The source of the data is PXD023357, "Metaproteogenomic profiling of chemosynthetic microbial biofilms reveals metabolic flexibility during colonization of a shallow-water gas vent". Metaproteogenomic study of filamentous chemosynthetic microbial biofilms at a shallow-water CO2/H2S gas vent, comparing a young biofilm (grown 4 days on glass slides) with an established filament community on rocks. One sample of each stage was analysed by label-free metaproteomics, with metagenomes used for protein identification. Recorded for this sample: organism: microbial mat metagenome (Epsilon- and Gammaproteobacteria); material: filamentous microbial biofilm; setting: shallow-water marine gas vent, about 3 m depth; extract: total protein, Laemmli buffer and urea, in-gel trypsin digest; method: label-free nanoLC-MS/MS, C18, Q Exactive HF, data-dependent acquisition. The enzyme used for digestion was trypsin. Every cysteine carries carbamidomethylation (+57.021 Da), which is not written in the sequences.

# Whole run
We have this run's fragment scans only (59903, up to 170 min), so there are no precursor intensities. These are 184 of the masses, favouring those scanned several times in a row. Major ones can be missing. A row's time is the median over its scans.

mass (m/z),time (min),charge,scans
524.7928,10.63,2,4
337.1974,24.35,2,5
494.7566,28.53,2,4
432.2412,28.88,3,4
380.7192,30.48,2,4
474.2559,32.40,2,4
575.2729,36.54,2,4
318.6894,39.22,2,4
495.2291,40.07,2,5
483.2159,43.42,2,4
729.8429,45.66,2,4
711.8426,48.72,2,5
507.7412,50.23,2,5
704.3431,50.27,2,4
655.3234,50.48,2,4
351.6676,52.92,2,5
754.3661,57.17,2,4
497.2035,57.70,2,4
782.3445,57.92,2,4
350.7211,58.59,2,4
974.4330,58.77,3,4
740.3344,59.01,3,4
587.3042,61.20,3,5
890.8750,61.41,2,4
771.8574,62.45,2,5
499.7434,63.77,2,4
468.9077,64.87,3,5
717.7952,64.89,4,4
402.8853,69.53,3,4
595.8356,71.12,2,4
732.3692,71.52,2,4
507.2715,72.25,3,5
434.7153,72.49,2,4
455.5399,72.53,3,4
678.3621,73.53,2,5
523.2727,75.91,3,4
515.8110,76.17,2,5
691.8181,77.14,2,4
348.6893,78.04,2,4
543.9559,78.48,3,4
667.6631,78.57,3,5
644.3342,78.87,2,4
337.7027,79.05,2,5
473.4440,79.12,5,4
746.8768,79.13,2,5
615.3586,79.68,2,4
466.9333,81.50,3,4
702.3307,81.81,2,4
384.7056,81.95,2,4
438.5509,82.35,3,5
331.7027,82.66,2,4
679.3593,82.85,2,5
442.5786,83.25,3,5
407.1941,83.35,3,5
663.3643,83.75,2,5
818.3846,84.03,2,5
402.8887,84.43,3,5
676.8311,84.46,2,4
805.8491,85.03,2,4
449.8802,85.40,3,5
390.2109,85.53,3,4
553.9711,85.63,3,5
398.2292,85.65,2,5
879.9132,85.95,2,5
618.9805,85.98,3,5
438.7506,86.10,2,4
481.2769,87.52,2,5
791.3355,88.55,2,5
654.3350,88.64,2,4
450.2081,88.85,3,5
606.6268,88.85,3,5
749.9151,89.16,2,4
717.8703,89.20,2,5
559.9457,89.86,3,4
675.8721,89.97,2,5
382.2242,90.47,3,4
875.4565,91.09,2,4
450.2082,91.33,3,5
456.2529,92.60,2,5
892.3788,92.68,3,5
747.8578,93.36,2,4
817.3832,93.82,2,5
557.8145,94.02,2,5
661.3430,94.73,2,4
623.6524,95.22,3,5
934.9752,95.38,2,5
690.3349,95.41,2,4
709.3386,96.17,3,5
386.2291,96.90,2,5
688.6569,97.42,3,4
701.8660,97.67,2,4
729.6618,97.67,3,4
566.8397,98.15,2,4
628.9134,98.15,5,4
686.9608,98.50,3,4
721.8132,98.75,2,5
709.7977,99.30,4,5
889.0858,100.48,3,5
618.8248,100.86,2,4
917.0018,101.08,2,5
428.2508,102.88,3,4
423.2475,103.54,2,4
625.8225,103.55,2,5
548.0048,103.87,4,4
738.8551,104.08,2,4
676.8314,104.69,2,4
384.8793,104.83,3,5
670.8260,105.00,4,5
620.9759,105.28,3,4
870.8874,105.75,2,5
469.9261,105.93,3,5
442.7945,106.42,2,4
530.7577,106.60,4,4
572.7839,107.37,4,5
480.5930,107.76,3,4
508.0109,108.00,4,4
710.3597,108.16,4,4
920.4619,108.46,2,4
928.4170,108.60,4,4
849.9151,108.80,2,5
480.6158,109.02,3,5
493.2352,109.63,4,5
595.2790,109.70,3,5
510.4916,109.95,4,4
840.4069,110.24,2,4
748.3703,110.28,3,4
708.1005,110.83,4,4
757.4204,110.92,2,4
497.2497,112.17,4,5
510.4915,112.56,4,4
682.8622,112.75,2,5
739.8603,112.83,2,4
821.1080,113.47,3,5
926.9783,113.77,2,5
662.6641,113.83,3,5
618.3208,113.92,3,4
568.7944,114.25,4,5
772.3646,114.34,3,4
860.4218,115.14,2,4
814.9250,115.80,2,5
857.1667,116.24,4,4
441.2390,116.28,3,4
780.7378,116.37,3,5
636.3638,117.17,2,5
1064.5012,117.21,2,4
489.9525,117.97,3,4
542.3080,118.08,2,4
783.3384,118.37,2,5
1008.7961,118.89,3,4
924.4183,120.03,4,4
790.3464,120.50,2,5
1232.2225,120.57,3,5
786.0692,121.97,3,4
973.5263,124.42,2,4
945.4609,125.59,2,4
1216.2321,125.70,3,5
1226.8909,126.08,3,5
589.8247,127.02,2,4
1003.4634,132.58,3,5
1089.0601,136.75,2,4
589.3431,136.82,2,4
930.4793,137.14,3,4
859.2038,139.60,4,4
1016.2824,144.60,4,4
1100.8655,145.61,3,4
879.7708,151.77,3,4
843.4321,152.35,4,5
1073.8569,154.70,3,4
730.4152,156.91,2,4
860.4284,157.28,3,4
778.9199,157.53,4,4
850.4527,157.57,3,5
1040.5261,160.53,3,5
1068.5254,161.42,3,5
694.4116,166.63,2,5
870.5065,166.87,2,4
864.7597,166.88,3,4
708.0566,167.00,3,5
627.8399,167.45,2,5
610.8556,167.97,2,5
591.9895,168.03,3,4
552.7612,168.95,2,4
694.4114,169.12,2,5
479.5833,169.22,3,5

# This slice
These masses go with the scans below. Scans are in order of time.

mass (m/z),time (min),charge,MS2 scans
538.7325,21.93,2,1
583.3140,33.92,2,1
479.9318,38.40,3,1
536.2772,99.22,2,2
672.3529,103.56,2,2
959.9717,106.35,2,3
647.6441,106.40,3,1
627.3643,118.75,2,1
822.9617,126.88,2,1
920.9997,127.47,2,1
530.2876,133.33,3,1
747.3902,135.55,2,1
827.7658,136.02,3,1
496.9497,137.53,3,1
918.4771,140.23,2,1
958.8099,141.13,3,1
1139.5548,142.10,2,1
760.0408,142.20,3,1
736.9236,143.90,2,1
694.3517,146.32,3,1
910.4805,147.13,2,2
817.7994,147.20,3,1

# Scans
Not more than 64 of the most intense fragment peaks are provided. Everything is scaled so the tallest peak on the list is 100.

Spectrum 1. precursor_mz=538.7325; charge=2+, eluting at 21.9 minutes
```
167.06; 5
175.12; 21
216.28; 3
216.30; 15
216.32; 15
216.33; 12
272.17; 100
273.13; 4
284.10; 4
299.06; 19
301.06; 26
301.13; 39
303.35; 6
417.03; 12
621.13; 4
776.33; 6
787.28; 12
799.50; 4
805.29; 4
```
Fragment ions:
- 175.12: y1 +R
- 272.17: y2 +P
- 776.33: y6
- 301.13: b2 +YH
- 805.29: b6
- 787.28: b6-H2O
- 273.13: a2
Possible peptides:
1. YHTQCDPR: toss-up, 60%

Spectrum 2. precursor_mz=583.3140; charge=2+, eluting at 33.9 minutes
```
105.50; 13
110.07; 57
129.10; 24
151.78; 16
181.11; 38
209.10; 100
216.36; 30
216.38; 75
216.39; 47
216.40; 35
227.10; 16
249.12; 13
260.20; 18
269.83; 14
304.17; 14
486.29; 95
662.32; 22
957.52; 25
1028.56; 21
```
Fragment ions:
- 260.20: y2 +LK
- 486.29: y4 +PE
- 957.52: y8
- 1028.56: y9 +A
- 209.10: b2 +HA
- 129.10: y1-H2O
- 304.17: b3-H2O
- 662.32: b6-H2O
- 181.11: a2
- 227.10: internal PE
- 110.07: imm. H
Possible peptides:
1. HALDKDPELK: very likely, 90%

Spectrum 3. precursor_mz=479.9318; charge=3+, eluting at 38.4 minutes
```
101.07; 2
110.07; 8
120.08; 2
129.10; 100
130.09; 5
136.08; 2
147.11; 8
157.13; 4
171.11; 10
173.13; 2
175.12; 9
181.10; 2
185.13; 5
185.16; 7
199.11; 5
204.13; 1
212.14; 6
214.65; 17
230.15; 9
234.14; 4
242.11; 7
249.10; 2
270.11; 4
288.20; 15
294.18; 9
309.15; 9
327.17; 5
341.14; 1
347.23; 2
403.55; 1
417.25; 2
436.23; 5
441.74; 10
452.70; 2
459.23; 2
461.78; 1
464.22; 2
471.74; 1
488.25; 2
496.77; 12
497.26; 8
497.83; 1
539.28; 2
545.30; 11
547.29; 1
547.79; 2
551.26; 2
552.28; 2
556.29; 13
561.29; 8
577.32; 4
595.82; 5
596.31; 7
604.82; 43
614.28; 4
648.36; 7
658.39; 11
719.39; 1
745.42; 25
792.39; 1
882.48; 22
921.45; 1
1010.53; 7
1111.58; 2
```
Fragment ions:
- 175.12: y1 +R
- 288.20: y2 +L
- 417.25: y3 +E
- 545.30: y4 +Q
- 658.39: y5 +I
- 745.42: y6 +S
- 882.48: y7 +H
- 441.74: y7++
- 1010.53: y8 +Q
- 1111.58: y9 +T
- 556.29: y9++
- 604.82: y10++ +P
- 403.55: y10+++
- 230.15: b2 +TK
- 496.77: y8-H2O++
- 497.26: y8-NH3++
- 547.29: y9-H2O++
- 595.82: y10-H2O++
- 596.31: y10-NH3++
- 212.14: b2-H2O
- 539.28: b5-NH3
- 719.39: precursor++
- 171.11: internal PT-CO
- 181.10: internal PT-H2O
- 199.11: internal PT
- 309.15: internal PTQ-H2O
- 327.17: internal PTQ
- 464.22: internal PTQH
- 551.26: internal PTQHS
- 101.07: imm. Q
- 110.07: imm. H
- 547.79: y9-H2O++ M+1
Possible peptides:
1. TKPTQHSIQELR: near certain, 99%

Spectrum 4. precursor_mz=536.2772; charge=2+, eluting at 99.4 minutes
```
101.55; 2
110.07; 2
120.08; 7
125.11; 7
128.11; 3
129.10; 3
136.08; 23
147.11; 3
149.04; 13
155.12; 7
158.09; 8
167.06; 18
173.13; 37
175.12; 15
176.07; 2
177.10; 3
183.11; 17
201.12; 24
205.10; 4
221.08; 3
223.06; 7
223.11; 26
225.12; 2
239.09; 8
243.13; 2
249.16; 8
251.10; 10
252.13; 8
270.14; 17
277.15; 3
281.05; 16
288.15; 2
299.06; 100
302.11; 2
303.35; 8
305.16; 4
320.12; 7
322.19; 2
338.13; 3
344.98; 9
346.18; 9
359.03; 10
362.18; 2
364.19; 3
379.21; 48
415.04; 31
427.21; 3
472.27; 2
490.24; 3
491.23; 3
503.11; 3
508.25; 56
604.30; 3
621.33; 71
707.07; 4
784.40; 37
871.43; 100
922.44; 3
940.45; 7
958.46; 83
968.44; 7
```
Fragment ions:
- 175.12: y1 +R
- 322.19: y2 +F
- 379.21: y3 +G
- 508.25: y4 +E
- 621.33: y5 +L
- 784.40: y6 +Y
- 871.43: y7 +S
- 958.46: y8 +S
- 201.12: b2 +LS
- 288.15: b3 +S
- 158.09: y1-NH3
- 305.16: y2-NH3
- 362.18: y3-NH3
- 490.24: y4-H2O
- 491.23: y4-NH3
- 604.30: y5-NH3
- 427.21: y7-H2O++
- 940.45: y8-H2O
- 183.11: b2-H2O
- 270.14: b3-H2O
- 173.13: a2
- 177.10: internal GF-CO
- 205.10: internal GF
- 223.11: internal SY-CO
- 225.12: internal LE-H2O
- 243.13: internal LE
- 249.16: internal YL-CO
- 251.10: internal SY
- 277.15: internal YL
- 320.12: internal SSY-H2O
- 338.13: internal SSY
- 346.18: internal SYL-H2O
- 364.19: internal SYL
- 120.08: imm. F
- 136.08: imm. Y
Possible peptides:
1. LSSYLEGFR: near certain, 99%

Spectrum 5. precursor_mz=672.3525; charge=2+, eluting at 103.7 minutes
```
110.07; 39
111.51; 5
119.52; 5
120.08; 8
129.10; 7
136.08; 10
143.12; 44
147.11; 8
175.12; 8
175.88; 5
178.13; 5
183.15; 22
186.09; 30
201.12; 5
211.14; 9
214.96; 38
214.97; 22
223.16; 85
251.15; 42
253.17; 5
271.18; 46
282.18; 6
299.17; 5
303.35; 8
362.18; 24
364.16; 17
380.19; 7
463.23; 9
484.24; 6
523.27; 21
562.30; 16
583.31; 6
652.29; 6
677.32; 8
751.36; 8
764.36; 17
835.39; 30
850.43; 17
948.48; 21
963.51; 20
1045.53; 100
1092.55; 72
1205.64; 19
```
Fragment ions:
- 175.12: y1 +R
- 652.29: y5
- 751.36: y6 +V
- 850.43: y7 +V
- 963.51: y8 +I
- 1092.55: y9 +E
- 1205.64: y10 +I
- 251.15: b2 +HI
- 380.19: b3 +E
- 362.18: b3-H2O
- 223.16: a2
- 110.07: imm. H
Possible peptides:
1. HIEIVVSQMMR isolated at M+1: near certain, 99%

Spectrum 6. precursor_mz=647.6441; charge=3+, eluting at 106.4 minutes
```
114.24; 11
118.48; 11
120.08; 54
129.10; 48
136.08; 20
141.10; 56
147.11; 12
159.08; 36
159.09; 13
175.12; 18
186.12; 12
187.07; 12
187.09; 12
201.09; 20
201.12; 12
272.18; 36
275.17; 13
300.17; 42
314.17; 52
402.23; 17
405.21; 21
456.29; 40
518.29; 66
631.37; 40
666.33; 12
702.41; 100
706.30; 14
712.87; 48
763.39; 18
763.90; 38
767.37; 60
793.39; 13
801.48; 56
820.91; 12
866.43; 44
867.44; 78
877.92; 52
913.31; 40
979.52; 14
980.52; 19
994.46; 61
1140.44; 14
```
Fragment ions:
- 175.12: y1 +R
- 405.21: y3 +TE
- 518.29: y4 +I
- 631.37: y5 +L
- 702.41: y6 +A
- 801.48: y7 +V
- 712.87: y13++
- 763.39: y14++ +T
- 820.91: y15++ +D
- 877.92: y16++ +N
- 187.07: b2 +GE
- 913.31: b9
- 1140.44: b11 +VQ
- 159.08: a2
Possible peptides:
1. GENDTGSTEVQVALITER with a sodium ion in place of a proton (+21.982 Da) (unlocalised): very likely, 90%

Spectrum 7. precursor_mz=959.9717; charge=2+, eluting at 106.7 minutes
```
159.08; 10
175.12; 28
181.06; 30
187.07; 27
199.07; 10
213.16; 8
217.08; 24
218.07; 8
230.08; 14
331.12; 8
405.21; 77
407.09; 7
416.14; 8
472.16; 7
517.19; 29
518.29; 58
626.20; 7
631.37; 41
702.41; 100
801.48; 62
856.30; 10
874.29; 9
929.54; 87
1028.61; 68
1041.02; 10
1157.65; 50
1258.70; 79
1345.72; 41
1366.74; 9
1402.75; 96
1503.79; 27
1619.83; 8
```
Relative to scan 6, this peptide measures about 21.98 Da lighter. Shared peaks include scan 6's b2, y1, y3, y4, y5, y6 and y7.
Fragment ions:
- 175.12: y1 +R
- 405.21: y3 +TE
- 518.29: y4 +I
- 631.37: y5 +L
- 702.41: y6 +A
- 801.48: y7 +V
- 929.54: y8 +Q
- 1028.61: y9 +V
- 1157.65: y10 +E
- 1258.70: y11 +T
- 1345.72: y12 +S
- 1402.75: y13 +G
- 1503.79: y14 +T
- 187.07: b2 +GE
- 416.14: b4 +ND
- 517.19: b5 +T
- 159.08: a2
- 199.07: internal DT-H2O
- 217.08: internal DT
- 230.08: internal ND
- 331.12: internal NDT
Possible peptides:
1. GENDTGSTEVQVALITER: near certain, 98%

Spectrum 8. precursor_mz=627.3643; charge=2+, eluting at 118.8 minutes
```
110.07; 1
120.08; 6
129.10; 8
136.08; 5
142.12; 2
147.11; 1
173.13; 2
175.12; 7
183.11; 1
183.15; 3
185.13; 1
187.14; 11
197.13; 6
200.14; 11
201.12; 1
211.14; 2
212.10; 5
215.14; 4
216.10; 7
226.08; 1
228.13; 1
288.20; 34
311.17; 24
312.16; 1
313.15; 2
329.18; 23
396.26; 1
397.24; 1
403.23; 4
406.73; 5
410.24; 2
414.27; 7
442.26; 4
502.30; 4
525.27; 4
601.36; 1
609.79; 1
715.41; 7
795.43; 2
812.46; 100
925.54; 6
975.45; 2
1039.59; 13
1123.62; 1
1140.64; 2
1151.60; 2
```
Fragment ions:
- 175.12: y1 +R
- 288.20: y2 +I
- 403.23: y3 +D
- 502.30: y4 +V
- 601.36: y5 +V
- 715.41: y6 +N
- 812.46: y7 +P
- 406.73: y7++
- 925.54: y8 +L
- 1039.59: y9 +N
- 1140.64: y10 +T
- 215.14: b2 +LT
- 329.18: b3 +N
- 442.26: b4 +L
- 795.43: y7-NH3
- 197.13: b2-H2O
- 311.17: b3-H2O
- 312.16: b3-NH3
- 187.14: a2
- 414.27: a4
- 183.15: internal LP-CO
- 200.14: internal NL-CO
- 211.14: internal LP
- 212.10: internal PN
- 216.10: internal TN
- 228.13: internal NL
- 410.24: internal PNVV
- 525.27: internal PNVVD
Possible peptides:
1. LTNLPNVVDIR: near certain, 99%

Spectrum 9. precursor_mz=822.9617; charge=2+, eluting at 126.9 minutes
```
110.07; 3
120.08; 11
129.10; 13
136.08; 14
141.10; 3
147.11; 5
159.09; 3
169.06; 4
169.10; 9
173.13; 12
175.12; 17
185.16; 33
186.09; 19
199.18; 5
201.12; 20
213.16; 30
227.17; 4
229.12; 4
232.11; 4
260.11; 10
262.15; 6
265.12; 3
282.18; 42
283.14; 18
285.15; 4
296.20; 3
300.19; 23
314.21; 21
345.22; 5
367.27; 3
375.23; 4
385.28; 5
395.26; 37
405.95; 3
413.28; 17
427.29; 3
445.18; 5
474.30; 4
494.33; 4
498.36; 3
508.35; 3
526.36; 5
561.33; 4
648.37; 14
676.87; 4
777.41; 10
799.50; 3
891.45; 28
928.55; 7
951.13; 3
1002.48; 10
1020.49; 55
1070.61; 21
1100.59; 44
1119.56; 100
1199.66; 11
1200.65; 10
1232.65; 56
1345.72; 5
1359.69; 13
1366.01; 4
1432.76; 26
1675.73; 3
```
Fragment ions:
- 175.12: y1 +R
- 262.15: y2 +S
- 375.23: y3 +L
- 474.30: y4 +V
- 561.33: y5 +S
- 648.37: y6 +S
- 777.41: y7 +E
- 891.45: y8 +N
- 1020.49: y9 +E
- 1119.56: y10 +V
- 1232.65: y11 +I
- 1345.72: y12 +I
- 1432.76: y13 +S
- 213.16: b2 +VI
- 300.19: b3 +S
- 413.28: b4 +I
- 526.36: b5 +I
- 1002.48: y9-H2O
- 282.18: b3-H2O
- 395.26: b4-H2O
- 508.35: b5-H2O
- 185.16: a2
- 385.28: a4
- 498.36: a5
- 173.13: internal IS-CO
- 199.18: internal II-CO
- 201.12: internal IS
- 227.17: internal II
- 229.12: internal VE
- 296.20: internal ISI-H2O
- 314.21: internal ISI
- 427.29: internal ISII
Possible peptides:
1. VISIIVENESSVLSR: near certain, 99%

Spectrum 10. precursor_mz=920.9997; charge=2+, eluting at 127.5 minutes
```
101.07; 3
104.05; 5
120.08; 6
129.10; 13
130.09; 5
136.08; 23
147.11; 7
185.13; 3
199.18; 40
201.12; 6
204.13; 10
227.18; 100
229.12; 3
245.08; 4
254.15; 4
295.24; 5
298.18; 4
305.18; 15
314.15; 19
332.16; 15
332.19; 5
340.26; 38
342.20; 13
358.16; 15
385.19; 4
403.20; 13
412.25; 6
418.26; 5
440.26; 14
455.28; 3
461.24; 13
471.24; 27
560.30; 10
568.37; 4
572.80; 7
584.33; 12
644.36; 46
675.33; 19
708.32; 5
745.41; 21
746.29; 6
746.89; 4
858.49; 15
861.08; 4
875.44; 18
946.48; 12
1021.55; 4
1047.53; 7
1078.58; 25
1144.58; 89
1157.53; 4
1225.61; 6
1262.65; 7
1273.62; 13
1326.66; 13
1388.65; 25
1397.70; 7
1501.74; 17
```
Fragment ions:
- 147.11: y1 +K
- 332.19: y3 +GQ
- 461.24: y4 +E
- 560.30: y5 +V
- 675.33: y6 +D
- 875.44: y8 +SI
- 946.48: y9 +A
- 1047.53: y10 +T
- 1144.58: y11 +P
- 572.80: y11++
- 1273.62: y12 +E
- 1388.65: y13 +D
- 1501.74: y14 +L
- 227.18: b2 +IL
- 340.26: b3 +I
- 568.37: b5 +LD
- 129.10: y1-H2O
- 130.09: y1-NH3
- 199.18: a2
- 201.12: internal SI
- 229.12: internal LD
- 245.08: internal DE
- 342.20: internal ILD
- 358.16: internal LDE
- 455.28: internal LILD
- 471.24: internal ILDE
- 101.07: imm. Q
Possible peptides:
1. ILILDEPTASIDVEGQK: near certain, 98%

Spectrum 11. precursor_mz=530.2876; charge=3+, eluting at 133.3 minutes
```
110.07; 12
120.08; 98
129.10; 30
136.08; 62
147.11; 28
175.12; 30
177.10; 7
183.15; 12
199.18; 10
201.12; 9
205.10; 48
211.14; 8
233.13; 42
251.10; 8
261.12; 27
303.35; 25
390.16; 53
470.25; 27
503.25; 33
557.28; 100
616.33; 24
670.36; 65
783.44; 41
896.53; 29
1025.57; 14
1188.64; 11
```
Fragment ions:
- 175.12: y1 +R
- 470.25: y4 +SAH
- 557.28: y5 +S
- 670.36: y6 +I
- 783.44: y7 +I
- 896.53: y8 +L
- 1025.57: y9 +E
- 1188.64: y10 +Y
- 205.10: b2 +FG
- 177.10: a2
- 201.12: internal IS
- 233.13: internal PY-CO
- 261.12: internal PY
- 390.16: internal PYE
- 503.25: internal PYEL
- 616.33: internal PYELI
- 110.07: imm. H
- 120.08: imm. F
- 136.08: imm. Y
Possible peptides:
1. FGVPYELIISSAHR: near certain, 99%

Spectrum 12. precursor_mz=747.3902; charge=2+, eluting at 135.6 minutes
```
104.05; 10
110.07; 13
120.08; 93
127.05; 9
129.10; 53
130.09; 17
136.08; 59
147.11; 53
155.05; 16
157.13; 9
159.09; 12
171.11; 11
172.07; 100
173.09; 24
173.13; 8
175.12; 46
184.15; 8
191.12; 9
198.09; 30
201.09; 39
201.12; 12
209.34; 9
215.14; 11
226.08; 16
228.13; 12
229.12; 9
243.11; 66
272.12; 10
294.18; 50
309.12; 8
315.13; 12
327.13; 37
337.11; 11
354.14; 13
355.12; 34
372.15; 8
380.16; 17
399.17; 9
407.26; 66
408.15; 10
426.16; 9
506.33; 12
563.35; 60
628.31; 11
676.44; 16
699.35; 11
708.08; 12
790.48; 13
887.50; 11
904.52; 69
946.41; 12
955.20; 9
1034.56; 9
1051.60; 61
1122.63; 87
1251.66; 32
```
Fragment ions:
- 147.11: y1 +K
- 294.18: y2 +F
- 407.26: y3 +L
- 506.33: y4 +V
- 563.35: y5 +G
- 676.44: y6 +L
- 790.48: y7 +N
- 904.52: y8 +N
- 1051.60: y9 +F
- 1122.63: y10 +A
- 1251.66: y11 +E
- 172.07: b2 +GN
- 243.11: b3 +A
- 372.15: b4 +E
- 129.10: y1-H2O
- 130.09: y1-NH3
- 887.50: y8-NH3
- 1034.56: y9-NH3
- 155.05: b2-NH3
- 226.08: b3-NH3
- 354.14: b4-H2O
- 355.12: b4-NH3
- 426.16: b5-NH3
- 171.11: internal LG
- 173.09: internal AE-CO
- 201.09: internal AE
- 228.13: internal NL
- 272.12: internal AEA
- 315.13: internal NAE
- 120.08: imm. F
Possible peptides:
1. GNAEAFNNLGVLFK: near certain, 99%

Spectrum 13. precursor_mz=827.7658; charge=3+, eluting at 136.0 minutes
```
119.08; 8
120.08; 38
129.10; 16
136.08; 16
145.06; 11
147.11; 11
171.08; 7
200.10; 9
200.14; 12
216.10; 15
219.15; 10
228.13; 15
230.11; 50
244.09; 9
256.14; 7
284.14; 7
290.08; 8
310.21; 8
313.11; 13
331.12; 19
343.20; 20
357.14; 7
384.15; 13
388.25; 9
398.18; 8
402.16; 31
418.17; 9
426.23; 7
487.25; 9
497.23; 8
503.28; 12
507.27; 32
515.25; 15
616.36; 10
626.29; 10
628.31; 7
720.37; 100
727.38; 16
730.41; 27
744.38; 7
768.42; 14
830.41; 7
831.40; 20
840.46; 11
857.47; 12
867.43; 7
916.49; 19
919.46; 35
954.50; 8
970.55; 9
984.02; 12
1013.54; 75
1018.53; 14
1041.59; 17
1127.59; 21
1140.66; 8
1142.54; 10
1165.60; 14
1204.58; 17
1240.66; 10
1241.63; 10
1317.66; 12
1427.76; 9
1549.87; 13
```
Fragment ions:
- 147.11: y1 +K
- 388.25: y3 +QL
- 503.28: y4 +D
- 616.36: y5 +I
- 730.41: y6 +N
- 916.49: y7 +W
- 1013.54: y8 +P
- 507.27: y8++
- 1127.59: y9 +N
- 1240.66: y10 +L
- 1549.87: y13 +PLV
- 984.02: y16++ +CEK
- 145.06: b2 +SG
- 216.10: b3 +A
- 331.12: b4 +D
- 402.16: b5 +A
- 515.25: b6 +I
- 1142.54: b11
- 1241.63: b12 +V
- 129.10: y1-H2O
- 313.11: b4-H2O
- 384.15: b5-H2O
- 497.23: b6-H2O
- 867.43: b16-H2O++
- 487.25: a6
- 244.09: internal GAD
- 310.21: internal PLV
- 398.18: internal NPW
- 418.17: internal CEK
- 626.29: internal PWNID
Possible peptides:
1. SGADAICEKPLVLNPWNIDQLK: near certain, 99%

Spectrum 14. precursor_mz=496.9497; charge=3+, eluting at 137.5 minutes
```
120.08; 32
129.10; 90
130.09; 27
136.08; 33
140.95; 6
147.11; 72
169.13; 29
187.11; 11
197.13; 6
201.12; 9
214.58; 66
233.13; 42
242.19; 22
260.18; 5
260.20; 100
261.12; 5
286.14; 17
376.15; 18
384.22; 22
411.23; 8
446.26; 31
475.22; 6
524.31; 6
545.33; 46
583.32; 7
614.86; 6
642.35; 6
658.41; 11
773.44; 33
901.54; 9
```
Fragment ions:
- 147.11: y1 +K
- 260.20: y2 +I
- 446.26: y4 +AD
- 545.33: y5 +V
- 658.41: y6 +I
- 773.44: y7 +D
- 901.54: y8 +K
- 614.86: y11++ +DVL
- 261.12: b2 +M[+15.9949]I
- 376.15: b3 +D
- 475.22: b4 +V
- 129.10: y1-H2O
- 130.09: y1-NH3
- 242.19: y2-H2O
- 197.13: b2-CH4SO
- 411.23: b4-CH4SO
- 524.31: b5-CH4SO
- 233.13: a2
- 286.14: internal VAD
Possible peptides:
1. M[+15.9949]IDVLKDIVADIK: near certain, 99%

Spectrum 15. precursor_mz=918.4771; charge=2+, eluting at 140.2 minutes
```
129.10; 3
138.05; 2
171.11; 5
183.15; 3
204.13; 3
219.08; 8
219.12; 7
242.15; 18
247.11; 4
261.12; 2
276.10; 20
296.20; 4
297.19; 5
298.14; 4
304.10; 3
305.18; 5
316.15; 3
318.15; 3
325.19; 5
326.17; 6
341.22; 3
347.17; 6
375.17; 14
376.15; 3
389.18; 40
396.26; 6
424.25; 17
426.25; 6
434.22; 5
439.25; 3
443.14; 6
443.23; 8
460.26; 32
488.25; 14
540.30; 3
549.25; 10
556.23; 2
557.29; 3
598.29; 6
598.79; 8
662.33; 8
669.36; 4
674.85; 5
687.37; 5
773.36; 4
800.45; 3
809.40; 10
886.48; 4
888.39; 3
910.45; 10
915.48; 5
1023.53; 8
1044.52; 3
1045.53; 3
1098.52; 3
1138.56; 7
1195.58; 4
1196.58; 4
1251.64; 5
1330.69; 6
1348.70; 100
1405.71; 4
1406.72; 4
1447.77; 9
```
Fragment ions:
- 204.13: y2 +GK
- 305.18: y3 +T
- 434.22: y4 +E
- 549.25: y5 +D
- 662.33: y6 +I
- 809.40: y7 +F
- 910.45: y8 +T
- 1023.53: y9 +L
- 1138.56: y10 +D
- 1251.64: y11 +L
- 1348.70: y12 +P
- 674.85: y12++
- 1447.77: y13 +V
- 171.11: b2 +LG
- 242.15: b3 +A
- 389.18: b4 +M[+15.9949]
- 488.25: b5 +V
- 129.10: y1-H2O
- 1330.69: y12-H2O
- 325.19: b4-CH4SO
- 424.25: b5-CH4SO
- 460.26: a5
- 886.48: precursor-CH4SO++
- 219.08: internal AM[+15.9949]
- 219.12: internal M[+15.9949]V-CO
- 247.11: internal M[+15.9949]V
- 276.10: internal GAM[+15.9949]
- 318.15: internal AM[+15.9949]V
- 326.17: internal PLD
- 375.17: internal GAM[+15.9949]V
- 439.25: internal PLDL
- 540.30: internal PLDLT
- 687.37: internal PLDLTF
Possible peptides:
1. LGAM[+15.9949]VPLDLTFIDETGK: near certain, 99%

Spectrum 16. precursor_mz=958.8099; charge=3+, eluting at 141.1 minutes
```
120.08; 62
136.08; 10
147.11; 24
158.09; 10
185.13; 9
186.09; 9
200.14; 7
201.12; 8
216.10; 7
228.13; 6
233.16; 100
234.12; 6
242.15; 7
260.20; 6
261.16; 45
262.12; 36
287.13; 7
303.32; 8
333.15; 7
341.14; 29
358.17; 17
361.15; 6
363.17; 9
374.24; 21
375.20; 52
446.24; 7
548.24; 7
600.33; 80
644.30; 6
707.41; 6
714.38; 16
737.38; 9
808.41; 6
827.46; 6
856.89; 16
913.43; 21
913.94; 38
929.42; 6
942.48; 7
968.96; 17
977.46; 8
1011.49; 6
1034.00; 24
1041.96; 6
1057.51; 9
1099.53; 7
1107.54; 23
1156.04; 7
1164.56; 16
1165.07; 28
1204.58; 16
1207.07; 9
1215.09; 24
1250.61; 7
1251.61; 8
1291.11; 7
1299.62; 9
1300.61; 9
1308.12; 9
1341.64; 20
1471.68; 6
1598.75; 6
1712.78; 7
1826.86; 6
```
Fragment ions:
- 147.11: y1 +K
- 260.20: y2 +I
- 374.24: y3 +N
- 600.33: y5 +PE
- 714.38: y6 +N
- 827.46: y7 +L
- 942.48: y8 +D
- 1057.51: y9 +D
- 1204.58: y10 +F
- 1341.64: y11 +H
- 1712.78: y14 +NQE
- 856.89: y14++
- 913.43: y15++ +L
- 977.46: y16++ +Q
- 1034.00: y17++ +L
- 1107.54: y18++ +F
- 1164.56: y19++ +N
- 1215.09: y20++ +T
- 1250.61: y21++ +A
- 261.16: b2 +LF
- 375.20: b3 +N
- 446.24: b4 +A
- 968.96: y16-NH3++
- 1156.04: y19-NH3++
- 358.17: b3-NH3
- 644.30: b6-NH3
- 233.16: a2
- 158.09: internal NA-CO
- 186.09: internal NA
- 200.14: internal LN-CO
- 216.10: internal TN
- 228.13: internal LN
- 234.12: internal FN-CO
- 242.15: internal LQ
- 262.12: internal FN
- 287.13: internal NAT
- 333.15: internal FNA
- 341.14: internal NPE
- 363.17: internal TNF
- 120.08: imm. F
- 913.94: y15++ M+1
- 1165.07: y19++ M+1
Possible peptides:
1. LFNATNFLQLNQEHFDDLNPENIK: near certain, 99%

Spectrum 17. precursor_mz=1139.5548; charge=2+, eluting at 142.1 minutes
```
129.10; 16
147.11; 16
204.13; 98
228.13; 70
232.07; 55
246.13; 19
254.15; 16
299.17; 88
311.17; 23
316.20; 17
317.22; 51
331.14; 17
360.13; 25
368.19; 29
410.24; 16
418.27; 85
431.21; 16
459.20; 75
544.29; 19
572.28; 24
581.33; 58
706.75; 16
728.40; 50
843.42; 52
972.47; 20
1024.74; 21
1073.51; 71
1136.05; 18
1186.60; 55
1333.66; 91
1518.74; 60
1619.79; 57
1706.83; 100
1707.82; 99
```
Fragment ions:
- 147.11: y1 +K
- 204.13: y2 +G
- 317.22: y3 +L
- 418.27: y4 +T
- 581.33: y5 +Y
- 728.40: y6 +F
- 843.42: y7 +D
- 972.47: y8 +E
- 1073.51: y9 +T
- 1186.60: y10 +L
- 1333.66: y11 +F
- 1518.74: y13 +GQ
- 1619.79: y14 +T
- 1706.83: y15 +S
- 228.13: b3 +GAV
- 299.17: b4 +A
- 459.20: b5 +C
- 572.28: b6 +I
- 129.10: y1-H2O
- 431.21: a5
- 544.29: a6
- 232.07: internal AC
- 331.14: internal VAC
Possible peptides:
1. GAVACISTGQFLTEDFYTLGK: near certain, 99%

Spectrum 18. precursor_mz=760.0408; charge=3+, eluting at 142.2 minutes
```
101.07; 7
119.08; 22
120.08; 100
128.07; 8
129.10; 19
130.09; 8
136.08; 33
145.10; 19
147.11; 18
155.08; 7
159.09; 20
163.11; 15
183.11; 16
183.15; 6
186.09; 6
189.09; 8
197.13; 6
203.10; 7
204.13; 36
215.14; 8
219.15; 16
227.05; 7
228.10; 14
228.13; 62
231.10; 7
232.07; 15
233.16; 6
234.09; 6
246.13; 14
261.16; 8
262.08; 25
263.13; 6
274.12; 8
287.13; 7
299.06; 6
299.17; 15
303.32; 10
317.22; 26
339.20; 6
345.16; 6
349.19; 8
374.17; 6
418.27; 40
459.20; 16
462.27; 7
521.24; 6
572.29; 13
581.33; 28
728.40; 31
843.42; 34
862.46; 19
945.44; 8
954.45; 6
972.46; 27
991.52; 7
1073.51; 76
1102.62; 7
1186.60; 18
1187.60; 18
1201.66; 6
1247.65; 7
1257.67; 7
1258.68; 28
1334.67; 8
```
The same neutral mass as scan 17, at another charge and at about the same time. The peaks in common include that scan's y3, y4, y5, y6, y7, y8, y9 and y10.
Fragment ions:
- 147.11: y1 +K
- 204.13: y2 +G
- 317.22: y3 +L
- 418.27: y4 +T
- 581.33: y5 +Y
- 728.40: y6 +F
- 843.42: y7 +D
- 972.46: y8 +E
- 1073.51: y9 +T
- 1186.60: y10 +L
- 228.13: b3 +GAV
- 299.17: b4 +A
- 459.20: b5 +C
- 572.29: b6 +I
- 945.44: b10
- 129.10: y1-H2O
- 130.09: y1-NH3
- 954.45: y8-H2O
- 101.07: a2
- 186.09: internal GQ
- 189.09: internal ST
- 197.13: internal LT-H2O
- 203.10: internal TE-CO
- 215.14: internal LT
- 231.10: internal TE
- 232.07: internal AC
- 233.16: internal FL-CO
- 246.13: internal CI-CO
- 261.16: internal FL
- 274.12: internal CI
- 287.13: internal TGQ
- 345.16: internal ACI
- 374.17: internal STGQ
- 120.08: imm. F
- 136.08: imm. Y
- 1187.60: y10 M+1
Possible peptides:
1. GAVACISTGQFLTEDFYTLGK: near certain, 99%

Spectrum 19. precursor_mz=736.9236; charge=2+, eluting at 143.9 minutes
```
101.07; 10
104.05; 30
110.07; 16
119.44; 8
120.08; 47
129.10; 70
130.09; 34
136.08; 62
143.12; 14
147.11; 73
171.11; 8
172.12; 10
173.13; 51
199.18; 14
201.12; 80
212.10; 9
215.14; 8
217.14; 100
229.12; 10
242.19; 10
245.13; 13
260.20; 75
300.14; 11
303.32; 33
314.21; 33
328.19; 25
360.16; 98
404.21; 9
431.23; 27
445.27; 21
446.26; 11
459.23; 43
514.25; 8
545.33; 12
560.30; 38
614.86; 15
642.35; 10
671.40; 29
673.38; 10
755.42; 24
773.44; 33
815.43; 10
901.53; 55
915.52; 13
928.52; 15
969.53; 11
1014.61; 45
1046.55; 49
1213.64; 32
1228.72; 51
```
Against scan 14, the neutral mass is about 15.99 Da lighter. The peaks in common include that scan's y1, y2, y4, y5, y7, y8 and y11++. Shifted by that mass: scan 14's b2 to 245.13, b3 to 360.16, b4 to 459.23.
Fragment ions:
- 147.11: y1 +K
- 260.20: y2 +I
- 446.26: y4 +AD
- 545.33: y5 +V
- 773.44: y7 +DI
- 901.53: y8 +K
- 1014.61: y9 +L
- 1228.72: y11 +DV
- 614.86: y11++
- 671.40: y12++ +I
- 245.13: b2 +MI
- 360.16: b3 +D
- 459.23: b4 +V
- 815.43: b7 +LKD
- 928.52: b8 +I
- 1213.64: b11 +VAD
- 129.10: y1-H2O
- 130.09: y1-NH3
- 242.19: y2-H2O
- 755.42: y7-H2O
- 217.14: a2
- 431.23: a4
- 143.12: internal VA-CO
- 171.11: internal VA
- 201.12: internal ID-CO
- 229.12: internal ID
- 328.19: internal IDV
- 104.05: imm. M
Possible peptides:
1. MIDVLKDIVADIK: near certain, 99%

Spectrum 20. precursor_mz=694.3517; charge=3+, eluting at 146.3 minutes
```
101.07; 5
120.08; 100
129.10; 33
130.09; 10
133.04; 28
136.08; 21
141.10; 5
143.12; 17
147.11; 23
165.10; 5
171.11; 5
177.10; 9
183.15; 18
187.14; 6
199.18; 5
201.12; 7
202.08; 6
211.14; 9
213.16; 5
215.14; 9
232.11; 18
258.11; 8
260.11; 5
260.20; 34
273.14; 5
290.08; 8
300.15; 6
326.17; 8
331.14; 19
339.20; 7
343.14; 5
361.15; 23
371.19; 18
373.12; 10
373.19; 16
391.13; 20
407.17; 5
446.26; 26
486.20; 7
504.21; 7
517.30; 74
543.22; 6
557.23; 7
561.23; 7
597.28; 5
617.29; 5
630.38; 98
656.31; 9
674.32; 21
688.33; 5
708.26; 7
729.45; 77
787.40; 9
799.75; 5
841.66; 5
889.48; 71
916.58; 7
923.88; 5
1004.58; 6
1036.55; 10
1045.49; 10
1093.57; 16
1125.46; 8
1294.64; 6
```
Fragment ions:
- 147.11: y1 +K
- 260.20: y2 +L
- 446.26: y4 +GE
- 517.30: y5 +A
- 630.38: y6 +I
- 729.45: y7 +V
- 889.48: y8 +C
- 1036.55: y9 +F
- 1093.57: y10 +G
- 1294.64: y12 +SN
- 171.11: b2 +VA
- 331.14: b3 +C
- 561.23: b5 +ET
- 674.32: b6 +L
- 787.40: b7 +L
- 1045.49: b10 +SNG
- 129.10: y1-H2O
- 130.09: y1-NH3
- 543.22: b5-H2O
- 656.31: b6-H2O
- 143.12: a2
- 187.14: internal TL-CO
- 201.12: internal LS
- 202.08: internal SN
- 213.16: internal VI
- 215.14: internal TL
- 232.11: internal CV-CO
- 258.11: internal AGE
- 260.11: internal CV
- 290.08: internal CE
- 300.15: internal GEL
- 371.19: internal IAGE
- 373.12: internal CET-H2O
- 373.19: internal CVI
- 391.13: internal CET
- 407.17: internal FCV
- 504.21: internal CETL
- 120.08: imm. F
- 133.04: imm. C(cam)
Possible peptides:
1. VACETLLSNGFCVIAGELK: near certain, 99%

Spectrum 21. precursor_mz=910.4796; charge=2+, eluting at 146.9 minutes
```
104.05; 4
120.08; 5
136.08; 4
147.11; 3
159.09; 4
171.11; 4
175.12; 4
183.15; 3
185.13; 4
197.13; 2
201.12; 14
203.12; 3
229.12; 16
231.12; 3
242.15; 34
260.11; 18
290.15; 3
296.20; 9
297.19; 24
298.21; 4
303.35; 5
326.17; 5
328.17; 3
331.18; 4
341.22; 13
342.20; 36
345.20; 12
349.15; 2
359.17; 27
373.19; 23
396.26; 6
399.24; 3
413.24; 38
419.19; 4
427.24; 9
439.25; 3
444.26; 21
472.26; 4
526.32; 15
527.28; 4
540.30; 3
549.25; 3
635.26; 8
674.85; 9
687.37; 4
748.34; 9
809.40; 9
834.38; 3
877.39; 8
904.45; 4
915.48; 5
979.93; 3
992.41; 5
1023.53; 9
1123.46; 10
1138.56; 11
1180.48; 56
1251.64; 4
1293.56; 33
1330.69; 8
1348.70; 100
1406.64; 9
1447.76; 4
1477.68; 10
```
Relative to scan 15, this peptide measures about 15.99 Da lighter. Recurring here: that scan's y5, y7, y9, y10, y11, y12, y12++ and y13. Shifted by that mass: scan 15's b4 to 373.19, b5 to 472.26.
Fragment ions:
- 147.11: y1 +K
- 549.25: y5
- 809.40: y7 +FI
- 1023.53: y9 +LT
- 1138.56: y10 +D
- 1251.64: y11 +L
- 1348.70: y12 +P
- 674.85: y12++
- 1447.76: y13 +V
- 171.11: b2 +LG
- 242.15: b3 +A
- 373.19: b4 +M
- 472.26: b5 +V
- 1330.69: y12-H2O
- 345.20: a4
- 444.26: a5
- 260.11: internal GAM
- 326.17: internal PLD
- 328.17: internal MVP
- 359.17: internal GAMV
- 439.25: internal PLDL
- 540.30: internal PLDLT
- 687.37: internal PLDLTF
- 104.05: imm. M
- 120.08: imm. F
Possible peptides:
1. LGAMVPLDLTFIDETGK: near certain, 99%
Probable second peptide in the scan: DIIAILGMDELSEEDR (2+), giving y1 175.12, b2 229.12, y2 290.15, b3 342.20, b4 413.24, y3 419.19, b5 526.32, y5 635.26, y6 748.34, y7 877.39, y8 992.41, y9 1123.46, y10 1180.48, y11 1293.56, y12 1406.64, y13 1477.68

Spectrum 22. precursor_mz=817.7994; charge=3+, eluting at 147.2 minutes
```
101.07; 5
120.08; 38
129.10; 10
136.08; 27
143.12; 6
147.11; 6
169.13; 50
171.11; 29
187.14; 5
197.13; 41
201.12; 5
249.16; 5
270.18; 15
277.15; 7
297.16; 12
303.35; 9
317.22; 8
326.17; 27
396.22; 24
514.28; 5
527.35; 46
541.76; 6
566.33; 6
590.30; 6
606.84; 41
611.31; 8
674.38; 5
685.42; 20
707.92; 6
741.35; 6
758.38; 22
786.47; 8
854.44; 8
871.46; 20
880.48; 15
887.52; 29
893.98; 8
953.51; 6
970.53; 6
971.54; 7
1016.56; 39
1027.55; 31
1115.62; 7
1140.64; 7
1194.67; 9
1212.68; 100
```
Fragment ions:
- 147.11: y1 +K
- 317.22: y3 +GL
- 527.35: y5 +PI
- 685.42: y7 +GT
- 786.47: y8 +T
- 887.52: y9 +T
- 1016.56: y10 +E
- 1115.62: y11 +V
- 1212.68: y12 +P
- 606.84: y12++
- 171.11: b2 +VA
- 270.18: b3 +V
- 129.10: y1-H2O
- 1194.67: y12-H2O
- 143.12: a2
- 169.13: internal VP-CO
- 197.13: internal VP
- 201.12: internal VT
- 326.17: internal PVE
- 101.07: imm. Q
- 120.08: imm. F
Possible peptides:
1. VAVPGQVTNFLIPVETTGTPIGLK: very likely, 90%

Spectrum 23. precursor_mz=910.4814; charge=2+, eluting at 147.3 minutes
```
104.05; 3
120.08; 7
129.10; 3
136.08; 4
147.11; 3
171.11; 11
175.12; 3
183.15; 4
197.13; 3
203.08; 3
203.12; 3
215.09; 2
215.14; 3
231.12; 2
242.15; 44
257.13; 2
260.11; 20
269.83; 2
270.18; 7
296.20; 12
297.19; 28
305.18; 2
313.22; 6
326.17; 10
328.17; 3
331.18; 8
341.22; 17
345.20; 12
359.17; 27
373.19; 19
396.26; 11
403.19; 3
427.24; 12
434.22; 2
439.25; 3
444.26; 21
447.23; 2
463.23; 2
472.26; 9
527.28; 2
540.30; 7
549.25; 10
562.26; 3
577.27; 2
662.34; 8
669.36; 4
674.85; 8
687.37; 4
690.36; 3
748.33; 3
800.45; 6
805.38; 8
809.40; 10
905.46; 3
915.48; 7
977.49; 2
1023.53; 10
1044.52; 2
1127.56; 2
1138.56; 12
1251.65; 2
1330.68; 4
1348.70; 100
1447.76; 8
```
The same precursor as scan 21 and at about the same time. The peaks in common include that scan's y5, y7, y9, y10, y11, y12, y12++ and y13.
Fragment ions:
- 147.11: y1 +K
- 305.18: y3 +TG
- 434.22: y4 +E
- 549.25: y5 +D
- 662.34: y6 +I
- 809.40: y7 +F
- 1023.53: y9 +LT
- 1138.56: y10 +D
- 1251.65: y11 +L
- 1348.70: y12 +P
- 674.85: y12++
- 1447.76: y13 +V
- 171.11: b2 +LG
- 242.15: b3 +A
- 373.19: b4 +M
- 472.26: b5 +V
- 129.10: y1-H2O
- 1330.68: y12-H2O
- 345.20: a4
- 444.26: a5
- 197.13: internal VP
- 203.08: internal AM
- 203.12: internal MV-CO
- 215.14: internal LT
- 231.12: internal MV
- 260.11: internal GAM
- 326.17: internal PLD
- 328.17: internal MVP
- 359.17: internal GAMV
- 439.25: internal PLDL
- 540.30: internal PLDLT
- 687.37: internal PLDLTF
- 104.05: imm. M
- 120.08: imm. F
Possible peptides:
1. LGAMVPLDLTFIDETGK: near certain, 99%

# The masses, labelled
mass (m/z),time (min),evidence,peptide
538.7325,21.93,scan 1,YHTQCDPR (uncertain)
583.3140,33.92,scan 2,HALDKDPELK
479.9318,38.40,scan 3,TKPTQHSIQELR
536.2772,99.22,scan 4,LSSYLEGFR
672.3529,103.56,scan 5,HIEIVVSQMMR isolated at M+1
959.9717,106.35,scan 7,GENDTGSTEVQVALITER
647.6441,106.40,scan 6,GENDTGSTEVQVALITER + a sodium ion in place of a proton (+21.982 Da) (site open)
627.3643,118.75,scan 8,LTNLPNVVDIR
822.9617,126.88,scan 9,VISIIVENESSVLSR
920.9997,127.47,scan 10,ILILDEPTASIDVEGQK
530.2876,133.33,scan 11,FGVPYELIISSAHR
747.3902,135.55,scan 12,GNAEAFNNLGVLFK
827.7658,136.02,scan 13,SGADAICEKPLVLNPWNIDQLK
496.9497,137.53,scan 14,M[+15.9949]IDVLKDIVADIK
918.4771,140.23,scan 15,LGAM[+15.9949]VPLDLTFIDETGK
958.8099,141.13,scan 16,LFNATNFLQLNQEHFDDLNPENIK
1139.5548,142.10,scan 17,GAVACISTGQFLTEDFYTLGK
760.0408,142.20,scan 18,GAVACISTGQFLTEDFYTLGK
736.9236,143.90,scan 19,MIDVLKDIVADIK
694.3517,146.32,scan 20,VACETLLSNGFCVIAGELK
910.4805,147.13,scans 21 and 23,LGAMVPLDLTFIDETGK
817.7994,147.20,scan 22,VAVPGQVTNFLIPVETTGTPIGLK